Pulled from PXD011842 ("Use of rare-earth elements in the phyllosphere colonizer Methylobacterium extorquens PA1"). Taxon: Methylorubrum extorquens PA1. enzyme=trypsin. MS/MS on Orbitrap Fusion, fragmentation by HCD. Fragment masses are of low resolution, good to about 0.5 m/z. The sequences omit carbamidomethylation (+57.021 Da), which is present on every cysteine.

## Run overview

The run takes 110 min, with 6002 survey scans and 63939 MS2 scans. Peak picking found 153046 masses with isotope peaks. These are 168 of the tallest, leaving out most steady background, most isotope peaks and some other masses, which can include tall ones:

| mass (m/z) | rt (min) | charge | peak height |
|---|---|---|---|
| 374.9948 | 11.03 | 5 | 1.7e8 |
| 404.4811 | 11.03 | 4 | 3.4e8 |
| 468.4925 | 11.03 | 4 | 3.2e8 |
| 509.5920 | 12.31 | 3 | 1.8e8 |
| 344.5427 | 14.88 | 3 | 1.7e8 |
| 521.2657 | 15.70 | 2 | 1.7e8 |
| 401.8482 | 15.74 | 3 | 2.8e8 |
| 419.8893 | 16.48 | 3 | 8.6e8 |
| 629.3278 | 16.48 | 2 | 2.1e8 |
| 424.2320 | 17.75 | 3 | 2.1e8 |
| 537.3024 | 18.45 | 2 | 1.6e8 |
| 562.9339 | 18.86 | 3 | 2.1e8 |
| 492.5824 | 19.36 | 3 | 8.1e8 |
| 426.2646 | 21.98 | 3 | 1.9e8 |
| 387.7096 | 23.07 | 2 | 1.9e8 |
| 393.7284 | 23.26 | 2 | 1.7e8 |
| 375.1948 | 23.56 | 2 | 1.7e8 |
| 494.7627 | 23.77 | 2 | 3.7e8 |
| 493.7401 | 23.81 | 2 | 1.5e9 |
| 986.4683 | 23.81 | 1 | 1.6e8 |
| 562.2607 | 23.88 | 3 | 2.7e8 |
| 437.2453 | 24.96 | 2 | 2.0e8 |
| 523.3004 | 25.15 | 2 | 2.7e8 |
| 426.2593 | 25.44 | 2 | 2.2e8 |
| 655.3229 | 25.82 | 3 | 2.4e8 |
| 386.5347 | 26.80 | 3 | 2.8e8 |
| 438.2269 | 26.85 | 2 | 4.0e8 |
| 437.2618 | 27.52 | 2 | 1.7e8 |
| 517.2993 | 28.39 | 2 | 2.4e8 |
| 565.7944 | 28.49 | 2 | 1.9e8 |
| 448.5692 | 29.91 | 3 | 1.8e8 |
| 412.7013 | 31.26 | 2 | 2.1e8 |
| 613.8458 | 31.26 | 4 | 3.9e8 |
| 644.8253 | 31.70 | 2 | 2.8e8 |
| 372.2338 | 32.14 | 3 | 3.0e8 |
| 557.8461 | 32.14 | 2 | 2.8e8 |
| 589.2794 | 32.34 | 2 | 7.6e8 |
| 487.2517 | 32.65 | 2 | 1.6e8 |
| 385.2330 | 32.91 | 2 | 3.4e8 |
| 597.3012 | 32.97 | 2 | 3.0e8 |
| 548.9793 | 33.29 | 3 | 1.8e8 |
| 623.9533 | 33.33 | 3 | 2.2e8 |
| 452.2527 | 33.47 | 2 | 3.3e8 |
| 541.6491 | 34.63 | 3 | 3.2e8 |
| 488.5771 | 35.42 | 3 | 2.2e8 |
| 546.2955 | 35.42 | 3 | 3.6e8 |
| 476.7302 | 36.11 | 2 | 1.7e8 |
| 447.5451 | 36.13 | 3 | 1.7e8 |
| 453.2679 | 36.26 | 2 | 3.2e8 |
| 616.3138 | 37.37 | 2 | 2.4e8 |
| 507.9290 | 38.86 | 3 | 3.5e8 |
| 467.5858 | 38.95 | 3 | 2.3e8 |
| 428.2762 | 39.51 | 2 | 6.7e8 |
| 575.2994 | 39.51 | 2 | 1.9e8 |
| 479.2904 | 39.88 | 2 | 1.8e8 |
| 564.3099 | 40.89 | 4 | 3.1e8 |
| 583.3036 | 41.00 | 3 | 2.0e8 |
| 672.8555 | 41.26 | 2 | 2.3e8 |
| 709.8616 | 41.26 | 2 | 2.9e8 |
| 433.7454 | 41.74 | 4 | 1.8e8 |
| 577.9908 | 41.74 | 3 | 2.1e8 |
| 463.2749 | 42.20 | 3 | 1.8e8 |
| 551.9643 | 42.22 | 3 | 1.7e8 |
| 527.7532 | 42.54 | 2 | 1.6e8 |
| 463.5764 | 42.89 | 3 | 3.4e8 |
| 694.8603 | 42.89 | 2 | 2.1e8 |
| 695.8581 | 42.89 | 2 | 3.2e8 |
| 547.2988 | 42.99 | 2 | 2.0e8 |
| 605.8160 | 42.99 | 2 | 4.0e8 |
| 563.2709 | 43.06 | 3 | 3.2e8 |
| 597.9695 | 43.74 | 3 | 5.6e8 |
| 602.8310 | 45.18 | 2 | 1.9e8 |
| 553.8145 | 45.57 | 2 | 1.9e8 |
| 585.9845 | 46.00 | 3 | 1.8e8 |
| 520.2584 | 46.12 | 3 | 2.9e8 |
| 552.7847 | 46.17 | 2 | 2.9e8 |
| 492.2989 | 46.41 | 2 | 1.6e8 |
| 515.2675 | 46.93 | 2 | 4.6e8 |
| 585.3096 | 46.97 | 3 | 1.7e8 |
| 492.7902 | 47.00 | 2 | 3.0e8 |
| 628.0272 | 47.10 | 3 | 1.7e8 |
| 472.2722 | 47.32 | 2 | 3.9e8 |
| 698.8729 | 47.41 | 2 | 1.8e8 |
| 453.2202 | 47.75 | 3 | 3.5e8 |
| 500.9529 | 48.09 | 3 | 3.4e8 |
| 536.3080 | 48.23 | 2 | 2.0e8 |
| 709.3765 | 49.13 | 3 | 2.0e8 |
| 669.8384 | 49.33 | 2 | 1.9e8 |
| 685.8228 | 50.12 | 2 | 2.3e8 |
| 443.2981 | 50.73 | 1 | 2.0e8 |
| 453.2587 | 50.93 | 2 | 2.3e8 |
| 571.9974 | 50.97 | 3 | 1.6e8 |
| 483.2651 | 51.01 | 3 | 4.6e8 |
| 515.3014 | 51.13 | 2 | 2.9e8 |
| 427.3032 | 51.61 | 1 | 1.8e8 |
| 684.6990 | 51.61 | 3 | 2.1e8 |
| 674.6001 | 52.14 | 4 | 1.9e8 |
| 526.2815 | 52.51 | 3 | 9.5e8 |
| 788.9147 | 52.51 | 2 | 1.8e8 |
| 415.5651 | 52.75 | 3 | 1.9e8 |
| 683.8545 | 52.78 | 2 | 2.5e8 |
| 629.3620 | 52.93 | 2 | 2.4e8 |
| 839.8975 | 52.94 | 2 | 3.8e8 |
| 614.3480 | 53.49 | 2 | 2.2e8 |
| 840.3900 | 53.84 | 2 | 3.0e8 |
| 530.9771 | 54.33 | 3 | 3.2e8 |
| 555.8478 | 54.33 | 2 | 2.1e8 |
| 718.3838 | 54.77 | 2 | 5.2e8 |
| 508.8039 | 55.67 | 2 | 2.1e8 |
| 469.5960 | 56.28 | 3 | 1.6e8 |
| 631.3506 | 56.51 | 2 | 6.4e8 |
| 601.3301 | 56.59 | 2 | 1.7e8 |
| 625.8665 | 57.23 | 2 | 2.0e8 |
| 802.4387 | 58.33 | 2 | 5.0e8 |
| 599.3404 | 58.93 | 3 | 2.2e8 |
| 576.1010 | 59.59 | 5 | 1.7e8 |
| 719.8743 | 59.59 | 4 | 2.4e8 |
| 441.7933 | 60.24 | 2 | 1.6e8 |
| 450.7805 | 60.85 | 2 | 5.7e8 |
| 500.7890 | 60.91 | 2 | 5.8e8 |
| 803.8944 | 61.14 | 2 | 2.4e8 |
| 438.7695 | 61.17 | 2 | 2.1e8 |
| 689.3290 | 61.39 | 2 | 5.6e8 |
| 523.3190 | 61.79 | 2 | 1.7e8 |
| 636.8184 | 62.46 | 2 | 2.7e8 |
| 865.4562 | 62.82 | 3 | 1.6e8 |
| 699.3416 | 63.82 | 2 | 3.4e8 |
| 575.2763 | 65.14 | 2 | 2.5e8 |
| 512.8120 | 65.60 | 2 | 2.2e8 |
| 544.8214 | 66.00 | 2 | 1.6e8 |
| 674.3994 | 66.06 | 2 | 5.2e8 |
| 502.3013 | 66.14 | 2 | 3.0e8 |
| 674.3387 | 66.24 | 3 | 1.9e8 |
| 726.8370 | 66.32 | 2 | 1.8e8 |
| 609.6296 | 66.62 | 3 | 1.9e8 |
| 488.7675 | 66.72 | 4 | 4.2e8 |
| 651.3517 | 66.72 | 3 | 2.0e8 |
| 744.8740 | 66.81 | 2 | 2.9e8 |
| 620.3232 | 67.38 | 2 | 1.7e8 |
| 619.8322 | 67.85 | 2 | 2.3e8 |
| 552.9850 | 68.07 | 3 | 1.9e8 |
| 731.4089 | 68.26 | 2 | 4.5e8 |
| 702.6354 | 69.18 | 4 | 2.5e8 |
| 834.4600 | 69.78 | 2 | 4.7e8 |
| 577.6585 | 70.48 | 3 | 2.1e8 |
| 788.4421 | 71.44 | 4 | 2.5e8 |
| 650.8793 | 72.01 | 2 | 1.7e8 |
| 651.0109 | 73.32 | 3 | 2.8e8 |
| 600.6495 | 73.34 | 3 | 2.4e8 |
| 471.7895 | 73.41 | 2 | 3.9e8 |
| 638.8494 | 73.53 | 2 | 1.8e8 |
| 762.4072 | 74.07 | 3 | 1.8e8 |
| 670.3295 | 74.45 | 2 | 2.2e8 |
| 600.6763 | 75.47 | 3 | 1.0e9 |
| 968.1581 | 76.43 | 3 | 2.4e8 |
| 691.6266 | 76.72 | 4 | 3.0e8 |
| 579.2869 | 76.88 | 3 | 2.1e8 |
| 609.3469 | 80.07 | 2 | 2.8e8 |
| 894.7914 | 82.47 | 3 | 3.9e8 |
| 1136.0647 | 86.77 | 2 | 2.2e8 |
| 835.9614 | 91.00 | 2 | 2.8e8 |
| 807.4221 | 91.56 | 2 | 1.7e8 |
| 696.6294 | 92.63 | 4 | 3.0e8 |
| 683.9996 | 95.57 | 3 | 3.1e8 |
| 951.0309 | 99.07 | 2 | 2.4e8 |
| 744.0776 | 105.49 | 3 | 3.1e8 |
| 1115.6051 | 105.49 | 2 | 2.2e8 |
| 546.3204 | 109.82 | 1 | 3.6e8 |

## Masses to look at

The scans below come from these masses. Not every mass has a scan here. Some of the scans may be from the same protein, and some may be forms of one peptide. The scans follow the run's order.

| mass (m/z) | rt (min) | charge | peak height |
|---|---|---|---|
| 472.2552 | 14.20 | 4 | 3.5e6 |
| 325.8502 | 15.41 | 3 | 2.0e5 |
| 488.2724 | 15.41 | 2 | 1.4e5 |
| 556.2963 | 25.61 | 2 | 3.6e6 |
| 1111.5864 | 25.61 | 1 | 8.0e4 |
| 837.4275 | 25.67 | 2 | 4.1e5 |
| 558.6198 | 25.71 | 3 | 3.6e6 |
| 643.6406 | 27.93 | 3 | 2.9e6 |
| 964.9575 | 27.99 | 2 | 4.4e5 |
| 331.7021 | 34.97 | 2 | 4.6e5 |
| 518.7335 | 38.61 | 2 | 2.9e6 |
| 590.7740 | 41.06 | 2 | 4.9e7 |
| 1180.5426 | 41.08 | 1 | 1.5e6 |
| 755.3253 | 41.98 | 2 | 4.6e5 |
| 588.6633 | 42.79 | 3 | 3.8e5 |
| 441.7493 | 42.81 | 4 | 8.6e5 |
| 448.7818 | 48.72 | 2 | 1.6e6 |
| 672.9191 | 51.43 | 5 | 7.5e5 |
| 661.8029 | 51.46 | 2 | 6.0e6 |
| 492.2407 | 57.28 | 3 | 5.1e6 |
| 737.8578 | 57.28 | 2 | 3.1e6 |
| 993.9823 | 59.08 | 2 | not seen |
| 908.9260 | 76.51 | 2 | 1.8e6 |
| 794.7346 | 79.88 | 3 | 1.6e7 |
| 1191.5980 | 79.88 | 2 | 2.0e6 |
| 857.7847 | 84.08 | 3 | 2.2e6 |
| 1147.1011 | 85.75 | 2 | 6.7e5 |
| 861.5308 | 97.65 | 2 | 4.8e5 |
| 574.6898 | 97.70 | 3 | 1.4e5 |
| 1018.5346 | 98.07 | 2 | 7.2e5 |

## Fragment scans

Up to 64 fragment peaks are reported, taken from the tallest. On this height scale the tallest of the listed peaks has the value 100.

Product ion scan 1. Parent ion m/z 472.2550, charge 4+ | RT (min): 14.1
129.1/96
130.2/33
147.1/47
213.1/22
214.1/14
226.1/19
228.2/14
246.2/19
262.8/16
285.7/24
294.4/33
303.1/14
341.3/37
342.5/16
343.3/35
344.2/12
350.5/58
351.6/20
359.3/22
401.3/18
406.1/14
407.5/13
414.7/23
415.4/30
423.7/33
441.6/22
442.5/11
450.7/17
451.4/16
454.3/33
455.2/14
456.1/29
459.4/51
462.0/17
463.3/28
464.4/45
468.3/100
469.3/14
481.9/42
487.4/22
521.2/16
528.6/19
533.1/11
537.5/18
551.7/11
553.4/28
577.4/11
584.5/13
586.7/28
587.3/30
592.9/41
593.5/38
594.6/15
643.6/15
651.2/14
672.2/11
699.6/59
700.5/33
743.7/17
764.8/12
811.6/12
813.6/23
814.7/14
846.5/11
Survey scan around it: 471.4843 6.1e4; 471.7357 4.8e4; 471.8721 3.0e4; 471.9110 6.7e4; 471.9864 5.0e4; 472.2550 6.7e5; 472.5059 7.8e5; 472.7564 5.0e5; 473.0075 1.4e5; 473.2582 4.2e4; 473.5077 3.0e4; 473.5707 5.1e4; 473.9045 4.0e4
Sequence: unassigned

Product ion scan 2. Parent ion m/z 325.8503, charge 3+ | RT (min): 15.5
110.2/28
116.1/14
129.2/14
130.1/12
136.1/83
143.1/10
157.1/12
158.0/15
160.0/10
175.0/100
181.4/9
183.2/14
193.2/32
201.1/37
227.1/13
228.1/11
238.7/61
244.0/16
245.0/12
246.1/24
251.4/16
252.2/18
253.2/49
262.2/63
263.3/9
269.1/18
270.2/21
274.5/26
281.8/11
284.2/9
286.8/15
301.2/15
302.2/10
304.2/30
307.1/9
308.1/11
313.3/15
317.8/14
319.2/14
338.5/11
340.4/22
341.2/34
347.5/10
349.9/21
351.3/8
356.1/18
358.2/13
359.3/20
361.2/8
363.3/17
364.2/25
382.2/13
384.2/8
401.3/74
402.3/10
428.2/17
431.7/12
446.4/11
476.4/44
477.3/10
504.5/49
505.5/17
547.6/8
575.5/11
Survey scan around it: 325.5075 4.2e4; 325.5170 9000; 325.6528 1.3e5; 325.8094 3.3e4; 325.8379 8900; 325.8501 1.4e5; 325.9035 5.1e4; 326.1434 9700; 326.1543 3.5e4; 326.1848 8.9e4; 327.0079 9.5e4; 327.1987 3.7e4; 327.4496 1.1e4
Sequence: IRAYAPER, probability 99%
What each peak is:
136.1,immonium Y
157.1,y_1-18
175.0,y_1
201.1,y_3^2+
270.2,b_2
304.2,y_2
341.2,b_3
384.2,y_3-17
401.3,y_3
402.3,y_3 M+1

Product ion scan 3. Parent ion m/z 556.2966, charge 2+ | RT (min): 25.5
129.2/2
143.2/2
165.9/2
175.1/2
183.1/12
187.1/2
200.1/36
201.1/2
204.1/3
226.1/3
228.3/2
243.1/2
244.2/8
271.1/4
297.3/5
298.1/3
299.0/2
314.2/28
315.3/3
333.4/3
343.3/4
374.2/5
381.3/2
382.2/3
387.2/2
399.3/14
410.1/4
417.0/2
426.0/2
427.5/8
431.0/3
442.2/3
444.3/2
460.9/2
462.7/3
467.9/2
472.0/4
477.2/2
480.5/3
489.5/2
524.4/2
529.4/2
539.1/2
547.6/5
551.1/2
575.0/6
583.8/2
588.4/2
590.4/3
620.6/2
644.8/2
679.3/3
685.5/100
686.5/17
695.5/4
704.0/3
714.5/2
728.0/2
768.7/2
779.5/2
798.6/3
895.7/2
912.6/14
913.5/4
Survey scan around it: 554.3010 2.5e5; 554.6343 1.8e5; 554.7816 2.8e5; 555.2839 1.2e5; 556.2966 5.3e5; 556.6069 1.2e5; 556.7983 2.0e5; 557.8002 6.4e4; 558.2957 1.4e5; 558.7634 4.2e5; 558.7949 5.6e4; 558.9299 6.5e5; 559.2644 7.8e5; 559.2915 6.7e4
Sequence: AQNIPVDQAR, probability 99%
What each peak is:
183.1,b_2-17
200.1,b_2
228.3,y_2-18
297.3,b_3-17
314.2,b_3
343.3,y_6^2+
399.3,a_4
427.5,b_4
524.4,b_5
685.5,y_6
686.5,y_6 M+1
798.6,y_7
912.6,y_8
913.5,y_8 M+1

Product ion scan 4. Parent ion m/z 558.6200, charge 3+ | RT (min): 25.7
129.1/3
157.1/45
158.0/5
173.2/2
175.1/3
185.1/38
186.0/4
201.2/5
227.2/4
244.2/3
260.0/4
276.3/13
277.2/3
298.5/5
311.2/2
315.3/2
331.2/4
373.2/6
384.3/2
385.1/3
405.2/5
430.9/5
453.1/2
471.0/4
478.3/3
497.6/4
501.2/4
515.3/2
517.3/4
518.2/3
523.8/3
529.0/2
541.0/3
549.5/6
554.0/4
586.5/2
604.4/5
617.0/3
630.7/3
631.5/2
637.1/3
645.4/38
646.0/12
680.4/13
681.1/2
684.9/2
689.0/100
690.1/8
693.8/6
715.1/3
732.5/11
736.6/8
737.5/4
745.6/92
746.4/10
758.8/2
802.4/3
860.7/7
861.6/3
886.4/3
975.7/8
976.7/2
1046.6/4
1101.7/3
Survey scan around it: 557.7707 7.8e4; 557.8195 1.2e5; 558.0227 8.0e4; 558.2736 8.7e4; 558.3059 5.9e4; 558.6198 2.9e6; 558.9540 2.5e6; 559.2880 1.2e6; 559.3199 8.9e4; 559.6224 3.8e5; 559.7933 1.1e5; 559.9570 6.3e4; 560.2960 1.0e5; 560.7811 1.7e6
Sequence: ALLSGDAADKQQAETR, probability 99%
What each peak is:
157.1,a_2 or y_1-18
175.1,y_1
185.1,b_2
276.3,y_2
298.5,b_3
405.2,y_3
523.8,y_9^2+
604.4,y_5
617.0,y_11^2+
645.4,y_12^2+
689.0,y_13^2+
732.5,y_6
745.6,y_14^2+
860.7,y_7
861.6,y_7 M+1
975.7,y_8
976.7,y_8 M+1
1046.6,y_9

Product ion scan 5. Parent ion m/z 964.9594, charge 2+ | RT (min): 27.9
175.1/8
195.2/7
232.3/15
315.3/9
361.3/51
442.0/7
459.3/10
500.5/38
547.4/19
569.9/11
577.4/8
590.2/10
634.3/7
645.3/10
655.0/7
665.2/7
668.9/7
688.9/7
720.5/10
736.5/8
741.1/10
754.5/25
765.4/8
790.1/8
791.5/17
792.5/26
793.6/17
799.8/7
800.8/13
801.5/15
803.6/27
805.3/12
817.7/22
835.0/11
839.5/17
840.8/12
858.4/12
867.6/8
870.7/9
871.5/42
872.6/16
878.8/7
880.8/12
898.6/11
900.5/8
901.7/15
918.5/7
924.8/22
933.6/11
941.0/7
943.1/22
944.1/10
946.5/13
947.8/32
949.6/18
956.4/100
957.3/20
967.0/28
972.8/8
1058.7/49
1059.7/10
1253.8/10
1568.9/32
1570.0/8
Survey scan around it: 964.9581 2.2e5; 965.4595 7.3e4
Sequence: AGQSANRADTPLAEADEGR, probability 99%
What each peak is:
175.1,y_1
232.3,y_2
361.3,y_3
459.3,y_4-17
547.4,y_5
871.5,b_9
872.6,b_9 M+1
956.4,parent-18^2+
1058.7,y_10
1059.7,y_10 M+1
1253.8,b_13
1568.9,b_16
1570.0,b_16 M+1

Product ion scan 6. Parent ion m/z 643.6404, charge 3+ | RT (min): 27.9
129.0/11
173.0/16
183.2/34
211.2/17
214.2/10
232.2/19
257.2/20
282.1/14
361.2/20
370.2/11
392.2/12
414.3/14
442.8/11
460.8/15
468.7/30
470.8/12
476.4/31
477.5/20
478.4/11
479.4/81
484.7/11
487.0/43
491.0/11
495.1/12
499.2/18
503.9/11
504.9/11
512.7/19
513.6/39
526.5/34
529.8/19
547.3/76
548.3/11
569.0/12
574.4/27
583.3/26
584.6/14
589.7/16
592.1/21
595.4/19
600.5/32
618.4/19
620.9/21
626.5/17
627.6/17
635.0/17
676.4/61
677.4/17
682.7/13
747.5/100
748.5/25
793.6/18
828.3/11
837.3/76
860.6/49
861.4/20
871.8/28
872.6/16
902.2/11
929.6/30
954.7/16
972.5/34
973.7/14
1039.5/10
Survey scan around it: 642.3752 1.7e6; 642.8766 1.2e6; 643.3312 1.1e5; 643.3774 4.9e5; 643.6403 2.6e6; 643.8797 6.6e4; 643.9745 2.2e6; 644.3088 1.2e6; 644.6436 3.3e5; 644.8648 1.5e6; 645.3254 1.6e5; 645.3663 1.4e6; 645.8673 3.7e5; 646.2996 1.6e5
Same neutral mass as scan 5, in a different charge state and at about the same time. Recurring here: that scan's y_2, y_3 and y_5.
Sequence: AGQSANRADTPLAEADEGR, probability 99%
What each peak is:
214.2,y_2-18
232.2,y_2
257.2,b_3
361.2,y_3
476.4,y_4
479.4,y_9^2+
487.0,b_10^2+
526.5,b_11-18^2+
529.8,y_10^2+ or y_15^3+
547.3,y_5
548.3,y_5 M+1
592.1,b_12^2+
676.4,y_6
677.4,y_6 M+1
747.5,y_7
748.5,y_7 M+1
793.6,y_15^2+
837.3,y_16^2+
860.6,y_8
861.4,y_8 M+1
929.6,y_18^2+
972.5,b_10

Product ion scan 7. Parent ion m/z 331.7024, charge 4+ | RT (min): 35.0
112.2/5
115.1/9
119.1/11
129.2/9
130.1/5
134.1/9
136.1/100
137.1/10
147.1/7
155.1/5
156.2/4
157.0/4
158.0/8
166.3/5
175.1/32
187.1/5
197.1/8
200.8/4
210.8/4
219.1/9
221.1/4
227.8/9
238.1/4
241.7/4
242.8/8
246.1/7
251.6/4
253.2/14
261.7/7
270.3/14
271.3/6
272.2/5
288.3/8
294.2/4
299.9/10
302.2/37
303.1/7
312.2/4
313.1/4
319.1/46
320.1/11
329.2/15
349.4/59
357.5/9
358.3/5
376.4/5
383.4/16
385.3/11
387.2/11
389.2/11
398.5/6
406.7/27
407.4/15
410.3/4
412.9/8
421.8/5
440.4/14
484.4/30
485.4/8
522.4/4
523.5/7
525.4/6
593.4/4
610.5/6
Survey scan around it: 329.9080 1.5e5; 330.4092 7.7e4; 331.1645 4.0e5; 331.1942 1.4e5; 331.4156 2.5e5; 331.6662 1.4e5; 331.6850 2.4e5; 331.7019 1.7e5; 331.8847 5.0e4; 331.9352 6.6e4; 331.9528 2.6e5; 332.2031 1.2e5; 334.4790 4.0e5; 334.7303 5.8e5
Sequence: IRLVEDRIPGR, probability 85%
What each peak is:
136.1,b_2^2+
175.1,y_1
253.2,b_2-17
270.3,b_2
299.9,y_5^2+
329.2,y_3
357.5,y_6^2+
383.4,b_3

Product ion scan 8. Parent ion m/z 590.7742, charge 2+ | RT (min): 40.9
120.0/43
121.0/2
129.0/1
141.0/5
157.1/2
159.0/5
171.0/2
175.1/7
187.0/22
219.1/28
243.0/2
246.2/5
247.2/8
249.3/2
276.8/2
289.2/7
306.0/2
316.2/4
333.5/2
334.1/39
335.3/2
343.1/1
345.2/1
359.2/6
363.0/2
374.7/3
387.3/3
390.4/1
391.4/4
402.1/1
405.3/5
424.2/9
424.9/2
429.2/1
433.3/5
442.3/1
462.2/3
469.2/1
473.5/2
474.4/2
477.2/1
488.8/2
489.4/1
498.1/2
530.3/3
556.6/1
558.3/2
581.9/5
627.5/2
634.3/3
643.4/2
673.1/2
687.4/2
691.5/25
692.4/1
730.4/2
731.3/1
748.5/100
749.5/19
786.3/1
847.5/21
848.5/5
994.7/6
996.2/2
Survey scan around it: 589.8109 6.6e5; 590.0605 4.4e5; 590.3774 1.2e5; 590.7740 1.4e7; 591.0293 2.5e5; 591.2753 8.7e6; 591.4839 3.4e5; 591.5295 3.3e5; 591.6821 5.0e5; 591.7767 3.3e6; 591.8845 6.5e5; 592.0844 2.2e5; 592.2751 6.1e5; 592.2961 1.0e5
Sequence: GEFVGGCDIAR, probability 99%
What each peak is:
120.0,immonium F
159.0,a_2
175.1,y_1
187.0,b_2
246.2,y_2
316.2,b_3-18
334.1,b_3
359.2,y_3
405.3,a_4
424.2,y_8^2+
433.3,b_4
474.4,y_4
581.9,parent-18^2+
634.3,y_5
691.5,y_6
692.4,y_6 M+1
730.4,y_7-18
731.3,y_7-18 M+1
748.5,y_7
749.5,y_7 M+1
847.5,y_8
848.5,y_8 M+1
994.7,y_9

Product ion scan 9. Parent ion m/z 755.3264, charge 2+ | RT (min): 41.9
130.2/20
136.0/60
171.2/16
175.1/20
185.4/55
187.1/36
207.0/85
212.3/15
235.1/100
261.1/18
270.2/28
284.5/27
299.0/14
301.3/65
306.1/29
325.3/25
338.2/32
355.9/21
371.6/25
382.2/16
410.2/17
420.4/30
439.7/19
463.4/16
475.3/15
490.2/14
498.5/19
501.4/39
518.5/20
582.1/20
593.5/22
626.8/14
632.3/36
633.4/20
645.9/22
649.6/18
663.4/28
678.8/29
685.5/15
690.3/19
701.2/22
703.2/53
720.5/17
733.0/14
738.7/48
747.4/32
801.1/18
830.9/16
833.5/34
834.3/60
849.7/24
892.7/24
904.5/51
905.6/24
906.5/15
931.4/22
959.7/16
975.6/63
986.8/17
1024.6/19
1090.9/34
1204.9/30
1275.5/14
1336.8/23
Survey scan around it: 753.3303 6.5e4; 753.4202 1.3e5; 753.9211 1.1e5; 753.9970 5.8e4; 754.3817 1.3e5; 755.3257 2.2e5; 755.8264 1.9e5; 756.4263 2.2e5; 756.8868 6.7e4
Sequence: YAANDAANSMYYR, probability 99%
What each peak is:
175.1,y_1
207.0,a_2
235.1,b_2
306.1,b_3
338.2,y_2
420.4,b_4
501.4,y_3
632.3,y_4
833.5,y_6
904.5,y_7
905.6,y_7 M+1
975.6,y_8
1090.9,y_9
1204.9,y_10
1275.5,y_11

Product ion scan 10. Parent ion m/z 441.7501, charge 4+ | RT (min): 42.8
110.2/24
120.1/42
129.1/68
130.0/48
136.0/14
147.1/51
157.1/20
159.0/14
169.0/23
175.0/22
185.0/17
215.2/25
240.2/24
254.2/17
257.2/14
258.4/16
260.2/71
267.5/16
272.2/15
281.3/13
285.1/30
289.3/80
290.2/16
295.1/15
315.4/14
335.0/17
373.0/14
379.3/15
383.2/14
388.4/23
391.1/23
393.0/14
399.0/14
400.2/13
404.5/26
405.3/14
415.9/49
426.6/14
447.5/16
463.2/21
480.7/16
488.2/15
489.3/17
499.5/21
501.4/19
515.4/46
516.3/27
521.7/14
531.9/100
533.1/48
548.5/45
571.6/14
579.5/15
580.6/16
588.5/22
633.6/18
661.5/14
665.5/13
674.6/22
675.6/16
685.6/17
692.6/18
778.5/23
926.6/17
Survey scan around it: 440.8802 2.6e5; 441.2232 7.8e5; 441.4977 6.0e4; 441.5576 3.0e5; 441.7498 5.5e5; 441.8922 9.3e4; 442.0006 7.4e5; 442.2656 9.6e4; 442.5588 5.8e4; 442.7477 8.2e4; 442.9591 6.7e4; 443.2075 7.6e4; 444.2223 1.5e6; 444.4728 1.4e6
Sequence: AGLHVTLIEKDAQVGGR, probability 99%
What each peak is:
110.2,immonium H
129.1,b_2
215.2,y_2-17
289.3,y_3
379.3,b_4
388.4,y_4
415.9,y_8^2+
516.3,y_5
531.9,b_10^2+

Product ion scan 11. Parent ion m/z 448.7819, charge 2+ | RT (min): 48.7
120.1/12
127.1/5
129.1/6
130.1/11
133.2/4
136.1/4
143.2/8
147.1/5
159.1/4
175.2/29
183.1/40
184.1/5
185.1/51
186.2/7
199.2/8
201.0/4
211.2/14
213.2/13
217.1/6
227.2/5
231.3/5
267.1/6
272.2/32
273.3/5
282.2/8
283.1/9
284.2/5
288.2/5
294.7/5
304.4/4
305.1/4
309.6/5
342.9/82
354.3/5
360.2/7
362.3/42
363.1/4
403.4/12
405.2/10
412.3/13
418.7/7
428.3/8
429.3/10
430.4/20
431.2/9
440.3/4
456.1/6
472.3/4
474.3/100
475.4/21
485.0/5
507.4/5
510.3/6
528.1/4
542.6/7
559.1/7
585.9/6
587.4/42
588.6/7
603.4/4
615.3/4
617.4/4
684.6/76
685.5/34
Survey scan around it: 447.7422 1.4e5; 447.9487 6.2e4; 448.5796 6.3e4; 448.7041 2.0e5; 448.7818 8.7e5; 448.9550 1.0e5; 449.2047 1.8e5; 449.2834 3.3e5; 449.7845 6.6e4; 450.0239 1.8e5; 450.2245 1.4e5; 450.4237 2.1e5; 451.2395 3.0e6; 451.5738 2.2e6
Sequence: VLPLAVER, probability 99%
What each peak is:
175.2,y_1
213.2,b_2
342.9,y_6^2+
403.4,y_3
474.3,y_4
475.4,y_4 M+1
587.4,y_5
588.6,y_5 M+1
684.6,y_6
685.5,y_6 M+1

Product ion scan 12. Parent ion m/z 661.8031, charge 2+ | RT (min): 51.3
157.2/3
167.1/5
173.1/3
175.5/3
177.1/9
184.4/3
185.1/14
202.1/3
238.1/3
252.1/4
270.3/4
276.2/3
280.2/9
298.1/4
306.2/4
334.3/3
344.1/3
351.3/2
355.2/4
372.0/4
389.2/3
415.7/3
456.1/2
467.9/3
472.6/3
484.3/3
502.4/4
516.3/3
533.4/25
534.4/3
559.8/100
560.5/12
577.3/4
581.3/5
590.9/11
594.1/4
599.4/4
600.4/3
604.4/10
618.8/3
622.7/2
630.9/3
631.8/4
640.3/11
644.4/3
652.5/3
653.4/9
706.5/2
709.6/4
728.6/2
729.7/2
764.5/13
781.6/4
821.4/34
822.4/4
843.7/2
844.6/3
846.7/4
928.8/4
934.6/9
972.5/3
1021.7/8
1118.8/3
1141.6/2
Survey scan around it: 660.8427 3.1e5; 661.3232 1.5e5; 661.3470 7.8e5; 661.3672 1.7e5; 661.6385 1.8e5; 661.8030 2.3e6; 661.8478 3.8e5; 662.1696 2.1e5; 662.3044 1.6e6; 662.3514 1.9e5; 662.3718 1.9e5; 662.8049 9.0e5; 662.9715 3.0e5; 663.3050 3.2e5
Sequence: GFPSIGCAPCTR, probability 99%
What each peak is:
157.2,y_1-18
177.1,a_2
276.2,y_2
467.9,y_8^2+
502.4,b_5
516.3,y_4-17
533.4,y_4
534.4,y_4 M+1
559.8,y_10^2+
604.4,y_5
764.5,y_6
821.4,y_7
822.4,y_7 M+1
934.6,y_8
1021.7,y_9

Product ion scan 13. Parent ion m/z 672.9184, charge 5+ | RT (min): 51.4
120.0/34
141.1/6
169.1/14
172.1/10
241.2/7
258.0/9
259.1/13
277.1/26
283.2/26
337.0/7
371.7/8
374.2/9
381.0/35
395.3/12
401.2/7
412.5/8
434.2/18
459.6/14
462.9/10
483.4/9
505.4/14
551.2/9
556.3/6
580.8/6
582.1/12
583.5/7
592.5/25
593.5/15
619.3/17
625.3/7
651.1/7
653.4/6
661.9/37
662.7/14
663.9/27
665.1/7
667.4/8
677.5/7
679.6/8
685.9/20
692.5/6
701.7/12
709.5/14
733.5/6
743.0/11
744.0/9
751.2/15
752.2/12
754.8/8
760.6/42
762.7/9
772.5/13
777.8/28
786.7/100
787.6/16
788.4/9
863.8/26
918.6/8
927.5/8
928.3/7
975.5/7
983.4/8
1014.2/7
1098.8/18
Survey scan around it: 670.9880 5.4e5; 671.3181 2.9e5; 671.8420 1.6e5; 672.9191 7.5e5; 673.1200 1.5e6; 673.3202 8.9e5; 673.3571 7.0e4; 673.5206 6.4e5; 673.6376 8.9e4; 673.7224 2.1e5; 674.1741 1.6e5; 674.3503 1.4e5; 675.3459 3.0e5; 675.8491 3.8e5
Sequence: ECGLHLHRPEGDVAPGQEAAAFEEPASAATSR, probability 90%
What each peak is:
120.0,immonium F
381.0,y_8^2+
434.2,y_4
505.4,y_5
551.2,b_9^2+
583.5,y_11^2+
592.5,y_6
661.9,b_18^3+
701.7,b_12^2+
751.2,b_13^2+
760.6,y_8
786.7,b_14^2+
863.8,b_16^2+
927.5,b_17^2+
975.5,a_8
1098.8,b_21^2+

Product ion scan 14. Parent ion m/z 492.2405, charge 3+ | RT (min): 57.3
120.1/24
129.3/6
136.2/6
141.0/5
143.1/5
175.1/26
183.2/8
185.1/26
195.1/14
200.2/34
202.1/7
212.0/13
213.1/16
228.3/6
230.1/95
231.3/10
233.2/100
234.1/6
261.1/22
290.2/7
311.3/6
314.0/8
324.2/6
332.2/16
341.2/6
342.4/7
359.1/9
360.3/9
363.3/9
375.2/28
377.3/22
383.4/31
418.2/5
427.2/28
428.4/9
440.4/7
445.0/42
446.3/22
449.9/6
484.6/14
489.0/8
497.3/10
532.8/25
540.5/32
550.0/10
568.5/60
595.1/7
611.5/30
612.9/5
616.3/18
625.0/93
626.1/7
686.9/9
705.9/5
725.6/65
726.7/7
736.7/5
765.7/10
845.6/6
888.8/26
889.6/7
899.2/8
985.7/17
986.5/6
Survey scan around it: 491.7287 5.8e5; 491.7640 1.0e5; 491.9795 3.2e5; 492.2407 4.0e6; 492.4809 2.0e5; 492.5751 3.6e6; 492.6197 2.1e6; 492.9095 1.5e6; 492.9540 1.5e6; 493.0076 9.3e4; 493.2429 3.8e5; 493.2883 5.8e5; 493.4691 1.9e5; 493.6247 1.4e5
Sequence: DNFIPYNALHDR, probability 99%
What each peak is:
120.1,immonium F
136.2,immonium Y
175.1,y_1
202.1,a_2
213.1,b_2-17
230.1,b_2
290.2,y_2
360.3,b_3-17
363.3,y_6^2+
377.3,b_3
427.2,y_3
428.4,y_3 M+1
445.0,y_7^2+
484.6,y_8-18^2+
540.5,y_4
550.0,y_9^2+
611.5,y_5
725.6,y_6
726.7,y_6 M+1
888.8,y_7
889.6,y_7 M+1
985.7,y_8
986.5,y_8 M+1

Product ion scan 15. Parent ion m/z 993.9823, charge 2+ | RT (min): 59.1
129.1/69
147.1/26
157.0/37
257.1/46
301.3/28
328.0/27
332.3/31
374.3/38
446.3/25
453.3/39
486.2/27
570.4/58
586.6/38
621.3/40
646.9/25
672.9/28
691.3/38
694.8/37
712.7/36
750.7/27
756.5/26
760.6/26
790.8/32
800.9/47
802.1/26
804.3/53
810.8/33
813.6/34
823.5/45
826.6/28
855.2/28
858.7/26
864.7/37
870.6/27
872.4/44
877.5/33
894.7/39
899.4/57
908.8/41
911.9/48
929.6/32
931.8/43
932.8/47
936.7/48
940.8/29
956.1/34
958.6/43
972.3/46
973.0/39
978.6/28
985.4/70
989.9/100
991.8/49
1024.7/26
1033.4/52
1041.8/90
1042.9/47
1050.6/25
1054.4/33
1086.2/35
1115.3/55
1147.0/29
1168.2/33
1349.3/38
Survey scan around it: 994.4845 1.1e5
Sequence: unassigned

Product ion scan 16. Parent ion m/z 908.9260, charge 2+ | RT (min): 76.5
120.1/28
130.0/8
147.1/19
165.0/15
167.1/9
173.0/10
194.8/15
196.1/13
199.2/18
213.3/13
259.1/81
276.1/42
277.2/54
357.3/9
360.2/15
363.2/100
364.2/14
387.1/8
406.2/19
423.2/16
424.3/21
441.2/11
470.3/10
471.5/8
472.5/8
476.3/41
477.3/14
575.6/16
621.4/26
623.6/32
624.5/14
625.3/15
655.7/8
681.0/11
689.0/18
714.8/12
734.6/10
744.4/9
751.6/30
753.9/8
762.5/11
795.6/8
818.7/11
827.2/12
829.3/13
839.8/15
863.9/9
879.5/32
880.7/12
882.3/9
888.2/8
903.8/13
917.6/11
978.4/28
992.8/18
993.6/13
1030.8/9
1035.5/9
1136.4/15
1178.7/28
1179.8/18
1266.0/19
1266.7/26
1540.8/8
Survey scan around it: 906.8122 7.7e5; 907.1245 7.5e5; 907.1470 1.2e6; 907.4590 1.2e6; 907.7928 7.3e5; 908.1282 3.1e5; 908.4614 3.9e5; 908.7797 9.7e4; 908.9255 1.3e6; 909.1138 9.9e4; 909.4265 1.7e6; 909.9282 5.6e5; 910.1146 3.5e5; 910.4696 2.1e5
Sequence: EM[Oxidation]FQSGELQQFLSEK, probability 99%
What each peak is:
120.1,immonium F
147.1,y_1
259.1,b_2-18
276.1,y_2
277.2,b_2
363.2,y_3
364.2,y_3 M+1
406.2,b_3-18
424.3,b_3
476.3,y_4
477.3,y_4 M+1
621.4,b_5-18
623.6,y_5
624.5,y_5 M+1
734.6,y_6-17
751.6,y_6
879.5,y_7
880.7,y_7 M+1
992.8,y_8
1178.7,y_10
1179.8,y_10 M+1
1266.0,y_11
1540.8,y_13

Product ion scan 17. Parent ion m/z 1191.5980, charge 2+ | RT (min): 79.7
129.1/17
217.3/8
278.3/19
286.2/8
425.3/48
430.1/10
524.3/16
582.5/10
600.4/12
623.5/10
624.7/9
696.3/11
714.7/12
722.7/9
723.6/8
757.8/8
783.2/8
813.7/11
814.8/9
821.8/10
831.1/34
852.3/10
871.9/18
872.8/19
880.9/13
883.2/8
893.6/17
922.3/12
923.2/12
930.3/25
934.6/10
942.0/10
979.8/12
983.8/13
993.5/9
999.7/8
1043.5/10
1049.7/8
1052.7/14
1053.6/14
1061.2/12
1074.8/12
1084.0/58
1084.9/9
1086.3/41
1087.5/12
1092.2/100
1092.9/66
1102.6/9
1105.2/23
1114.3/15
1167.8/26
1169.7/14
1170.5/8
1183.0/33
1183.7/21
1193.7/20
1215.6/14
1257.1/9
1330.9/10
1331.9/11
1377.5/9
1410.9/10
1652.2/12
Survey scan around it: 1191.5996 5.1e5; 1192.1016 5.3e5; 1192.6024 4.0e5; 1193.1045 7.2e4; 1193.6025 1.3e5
Sequence: TDVNSTIKNEIDSQDVVVFMK, probability 99%
What each peak is:
129.1,y_1-18
217.3,b_2
278.3,y_2
425.3,y_3
430.1,b_4
524.3,y_4
600.4,b_6-18
623.5,y_5
831.1,b_15^2+
883.2,y_15^2+
1052.7,y_9
1084.0,y_19^2+
1102.6,b_10
1167.8,y_10
1183.0,parent-18^2+
1215.6,b_11
1330.9,b_12

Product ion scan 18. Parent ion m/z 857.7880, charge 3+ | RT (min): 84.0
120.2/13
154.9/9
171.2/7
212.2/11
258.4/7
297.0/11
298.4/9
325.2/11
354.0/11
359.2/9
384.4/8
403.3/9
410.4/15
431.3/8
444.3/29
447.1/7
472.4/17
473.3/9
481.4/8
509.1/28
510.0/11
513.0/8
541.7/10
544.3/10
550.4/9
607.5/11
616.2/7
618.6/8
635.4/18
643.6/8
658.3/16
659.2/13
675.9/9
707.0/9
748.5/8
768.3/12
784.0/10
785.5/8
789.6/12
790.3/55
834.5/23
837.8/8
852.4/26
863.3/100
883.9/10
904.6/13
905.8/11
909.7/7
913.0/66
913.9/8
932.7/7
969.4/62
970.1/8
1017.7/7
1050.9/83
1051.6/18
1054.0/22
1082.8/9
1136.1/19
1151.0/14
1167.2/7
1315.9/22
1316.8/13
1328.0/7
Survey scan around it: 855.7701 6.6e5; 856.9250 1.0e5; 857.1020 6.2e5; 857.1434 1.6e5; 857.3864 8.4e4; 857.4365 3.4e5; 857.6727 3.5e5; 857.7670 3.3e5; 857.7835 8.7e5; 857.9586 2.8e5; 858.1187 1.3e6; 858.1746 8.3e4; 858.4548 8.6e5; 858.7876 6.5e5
Sequence: FGPGLYLVGGGTHPGSGLPVIYEGAR, probability 90%
What each peak is:
120.2,immonium F
298.4,y_5^2+
359.2,b_4
444.3,a_5
472.4,b_5
481.4,b_10^2+
635.4,b_6
658.3,y_13^2+
748.5,b_7
834.5,y_17^2+ or b_18^2+
863.3,y_18^2+
904.6,y_8 or b_9
913.0,y_19^2+
932.7,b_20^2+
969.4,y_20^2+
1017.7,y_9
1050.9,y_21^2+
1315.9,y_13
1316.8,y_13 M+1

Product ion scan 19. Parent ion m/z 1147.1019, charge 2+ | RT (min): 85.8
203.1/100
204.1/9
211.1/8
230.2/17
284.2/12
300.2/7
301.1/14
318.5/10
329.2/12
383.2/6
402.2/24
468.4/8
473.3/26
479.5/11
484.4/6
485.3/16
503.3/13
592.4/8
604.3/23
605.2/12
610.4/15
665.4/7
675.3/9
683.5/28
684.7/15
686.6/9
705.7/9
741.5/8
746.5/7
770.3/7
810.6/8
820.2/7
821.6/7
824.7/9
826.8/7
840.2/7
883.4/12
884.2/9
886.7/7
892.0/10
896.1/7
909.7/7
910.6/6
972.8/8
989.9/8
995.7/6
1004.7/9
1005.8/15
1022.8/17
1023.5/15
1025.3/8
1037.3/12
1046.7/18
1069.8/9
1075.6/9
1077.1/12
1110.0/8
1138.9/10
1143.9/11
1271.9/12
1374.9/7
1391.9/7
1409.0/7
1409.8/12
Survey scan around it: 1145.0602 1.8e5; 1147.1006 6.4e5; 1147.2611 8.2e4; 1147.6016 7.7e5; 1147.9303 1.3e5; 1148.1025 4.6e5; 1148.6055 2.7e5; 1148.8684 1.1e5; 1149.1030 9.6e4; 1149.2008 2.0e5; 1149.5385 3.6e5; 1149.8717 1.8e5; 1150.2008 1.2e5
Sequence: EKAPAILADLPTTSPLATQGDPS, probability 99%
What each peak is:
203.1,y_2
230.2,a_2
300.2,y_3-18
301.1,y_3-17 or a_3
329.2,b_3
485.3,y_5-18
503.3,y_5
592.4,b_6-18
604.3,y_6
610.4,b_6
675.3,y_7
770.3,y_8-18
896.1,b_18^2+
1004.7,b_10-18
1391.9,b_14-17
1409.0,b_14

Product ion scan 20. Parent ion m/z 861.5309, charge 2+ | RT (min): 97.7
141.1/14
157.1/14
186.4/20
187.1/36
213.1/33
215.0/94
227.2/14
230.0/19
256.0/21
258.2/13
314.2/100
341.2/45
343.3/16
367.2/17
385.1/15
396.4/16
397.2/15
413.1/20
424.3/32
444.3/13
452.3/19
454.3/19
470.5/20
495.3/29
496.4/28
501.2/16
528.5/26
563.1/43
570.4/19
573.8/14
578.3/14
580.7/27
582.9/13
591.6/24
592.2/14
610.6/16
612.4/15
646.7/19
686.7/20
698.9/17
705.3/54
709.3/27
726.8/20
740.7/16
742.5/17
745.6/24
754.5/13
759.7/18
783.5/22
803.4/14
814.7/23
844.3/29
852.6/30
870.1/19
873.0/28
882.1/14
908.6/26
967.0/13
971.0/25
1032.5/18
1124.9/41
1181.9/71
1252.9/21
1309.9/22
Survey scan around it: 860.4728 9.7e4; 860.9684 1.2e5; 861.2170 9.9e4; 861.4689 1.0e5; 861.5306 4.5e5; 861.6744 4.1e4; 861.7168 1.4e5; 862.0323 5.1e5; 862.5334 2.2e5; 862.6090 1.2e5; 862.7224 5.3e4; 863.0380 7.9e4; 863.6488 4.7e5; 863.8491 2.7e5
Sequence: TIVVGAGPGGLATALLLAK, probability 90%
What each peak is:
187.1,a_2
215.0,b_2
314.2,b_3
444.3,y_4
452.3,b_5-18
470.5,b_5
563.1,y_12^2+
570.4,a_7
591.6,y_13^2+
610.6,y_6-18
705.3,y_16^2+
852.6,parent-18^2+
971.0,y_10
1124.9,y_12
1181.9,y_13
1252.9,y_14
1309.9,y_15

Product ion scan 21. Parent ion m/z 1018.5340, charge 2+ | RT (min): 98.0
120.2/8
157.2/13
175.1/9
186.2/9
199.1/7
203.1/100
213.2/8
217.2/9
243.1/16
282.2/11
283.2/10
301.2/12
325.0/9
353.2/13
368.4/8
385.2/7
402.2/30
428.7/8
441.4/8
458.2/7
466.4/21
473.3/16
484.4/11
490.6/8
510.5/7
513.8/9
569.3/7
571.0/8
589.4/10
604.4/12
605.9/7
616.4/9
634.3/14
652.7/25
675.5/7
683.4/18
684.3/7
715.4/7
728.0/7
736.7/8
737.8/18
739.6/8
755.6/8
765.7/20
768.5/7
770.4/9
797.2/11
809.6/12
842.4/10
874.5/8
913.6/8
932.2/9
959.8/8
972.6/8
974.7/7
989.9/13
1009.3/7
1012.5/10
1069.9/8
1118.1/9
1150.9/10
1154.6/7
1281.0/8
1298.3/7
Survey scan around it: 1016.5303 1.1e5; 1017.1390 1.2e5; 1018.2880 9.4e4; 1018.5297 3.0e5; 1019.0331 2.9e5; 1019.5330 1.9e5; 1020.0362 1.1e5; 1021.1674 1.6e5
Relative to scan 19, the neutral mass is about 257.14 Da lighter. Shared peaks include scan 19's y_2, y_6 and y_7. Moved by the same mass: that scan's b_6 to 353.2 (b_4 here).
Sequence: APAILADLPTTSPLATQGDPS, probability 90%
What each peak is:
203.1,y_2
353.2,b_4
466.4,b_5
604.4,y_6
634.3,b_7-18
652.7,b_7
675.5,y_7
765.7,b_8
770.4,y_8-18
972.6,y_10

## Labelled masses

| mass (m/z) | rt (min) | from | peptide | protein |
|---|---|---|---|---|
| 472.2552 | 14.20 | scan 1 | unassigned | - |
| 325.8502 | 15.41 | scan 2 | IRAYAPER | cysH |
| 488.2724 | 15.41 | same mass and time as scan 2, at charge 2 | IRAYAPER | cysH |
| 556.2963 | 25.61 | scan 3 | AQNIPVDQAR | PhnA-like protein (A0AAX3W9R5) |
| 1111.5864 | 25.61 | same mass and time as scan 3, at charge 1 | AQNIPVDQAR | PhnA-like protein (A0AAX3W9R5) |
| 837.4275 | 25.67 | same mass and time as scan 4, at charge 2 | ALLSGDAADKQQAETR | PhnA-like protein (A0AAX3W9R5) |
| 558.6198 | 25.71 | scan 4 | ALLSGDAADKQQAETR | PhnA-like protein (A0AAX3W9R5) |
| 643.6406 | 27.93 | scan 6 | AGQSANRADTPLAEADEGR | cysH |
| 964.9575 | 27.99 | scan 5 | AGQSANRADTPLAEADEGR | cysH |
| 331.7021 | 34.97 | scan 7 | IRLVEDRIPGR | cysH |
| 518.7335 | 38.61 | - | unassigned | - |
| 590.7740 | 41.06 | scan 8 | GEFVGGCDIAR | grxD |
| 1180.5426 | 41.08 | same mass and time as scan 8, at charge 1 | GEFVGGCDIAR | grxD |
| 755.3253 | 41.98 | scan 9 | YAANDAANSMYYR | Class II glutamine amidotransferase (A0A1P8QMD3) |
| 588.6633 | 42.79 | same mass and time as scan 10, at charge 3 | AGLHVTLIEKDAQVGGR | crtI |
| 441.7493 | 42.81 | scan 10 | AGLHVTLIEKDAQVGGR | crtI |
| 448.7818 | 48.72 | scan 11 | VLPLAVER | Aldo/keto reductase (A0AAX3WBW0) |
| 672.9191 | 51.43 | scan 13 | ECGLHLHRPEGDVAPGQEAAAFEEPASAATSR | cysH |
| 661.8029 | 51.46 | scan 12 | GFPSIGCAPCTR | cysH |
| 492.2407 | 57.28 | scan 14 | DNFIPYNALHDR | cysH |
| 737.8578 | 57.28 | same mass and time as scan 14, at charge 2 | DNFIPYNALHDR | cysH |
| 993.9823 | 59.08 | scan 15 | unassigned | - |
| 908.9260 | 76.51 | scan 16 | EM[Oxidation]FQSGELQQFLSEK | grxD |
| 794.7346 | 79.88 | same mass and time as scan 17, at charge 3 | TDVNSTIKNEIDSQDVVVFMK | grxD |
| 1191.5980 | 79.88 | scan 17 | TDVNSTIKNEIDSQDVVVFMK | grxD |
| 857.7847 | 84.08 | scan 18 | FGPGLYLVGGGTHPGSGLPVIYEGAR | crtI |
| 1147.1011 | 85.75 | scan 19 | EKAPAILADLPTTSPLATQGDPS | crtI |
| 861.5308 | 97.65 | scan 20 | TIVVGAGPGGLATALLLAK | crtI |
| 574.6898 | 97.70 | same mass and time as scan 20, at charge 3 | TIVVGAGPGGLATALLLAK | crtI |
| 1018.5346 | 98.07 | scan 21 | APAILADLPTTSPLATQGDPS | crtI |

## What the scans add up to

- Scans 2, 5, 6, 7, 12, 13 and 14: 6 peptides of Adenosine 5'-phosphosulfate reductase (cysH, B7L0Y1, Methylorubrum extorquens). These scans cover residues 25-35, 89-96, 146-164, 186-209 and 231-262 of its 269 residues.
- Scans 3 and 4: 2 peptides of PhnA-like protein (KEC54_14140, A0AAX3W9R5, Methylorubrum extorquens). These scans cover residues 203-218 and 226-235 of its 303 residues.
- Scans 8, 16 and 17: 3 peptides of Glutaredoxin (grxD, A0A1P8QLX2, Methylorubrum extorquens). These scans cover residues 2-22 and 78-103 of its 111 residues.
- Scans 10, 18, 19, 20 and 21: 5 peptides of Phytoene desaturase (crtI, A0AAX3WDA2, Methylorubrum extorquens). These scans cover residues 16-51, 470-495 and 508-530 of its 530 residues.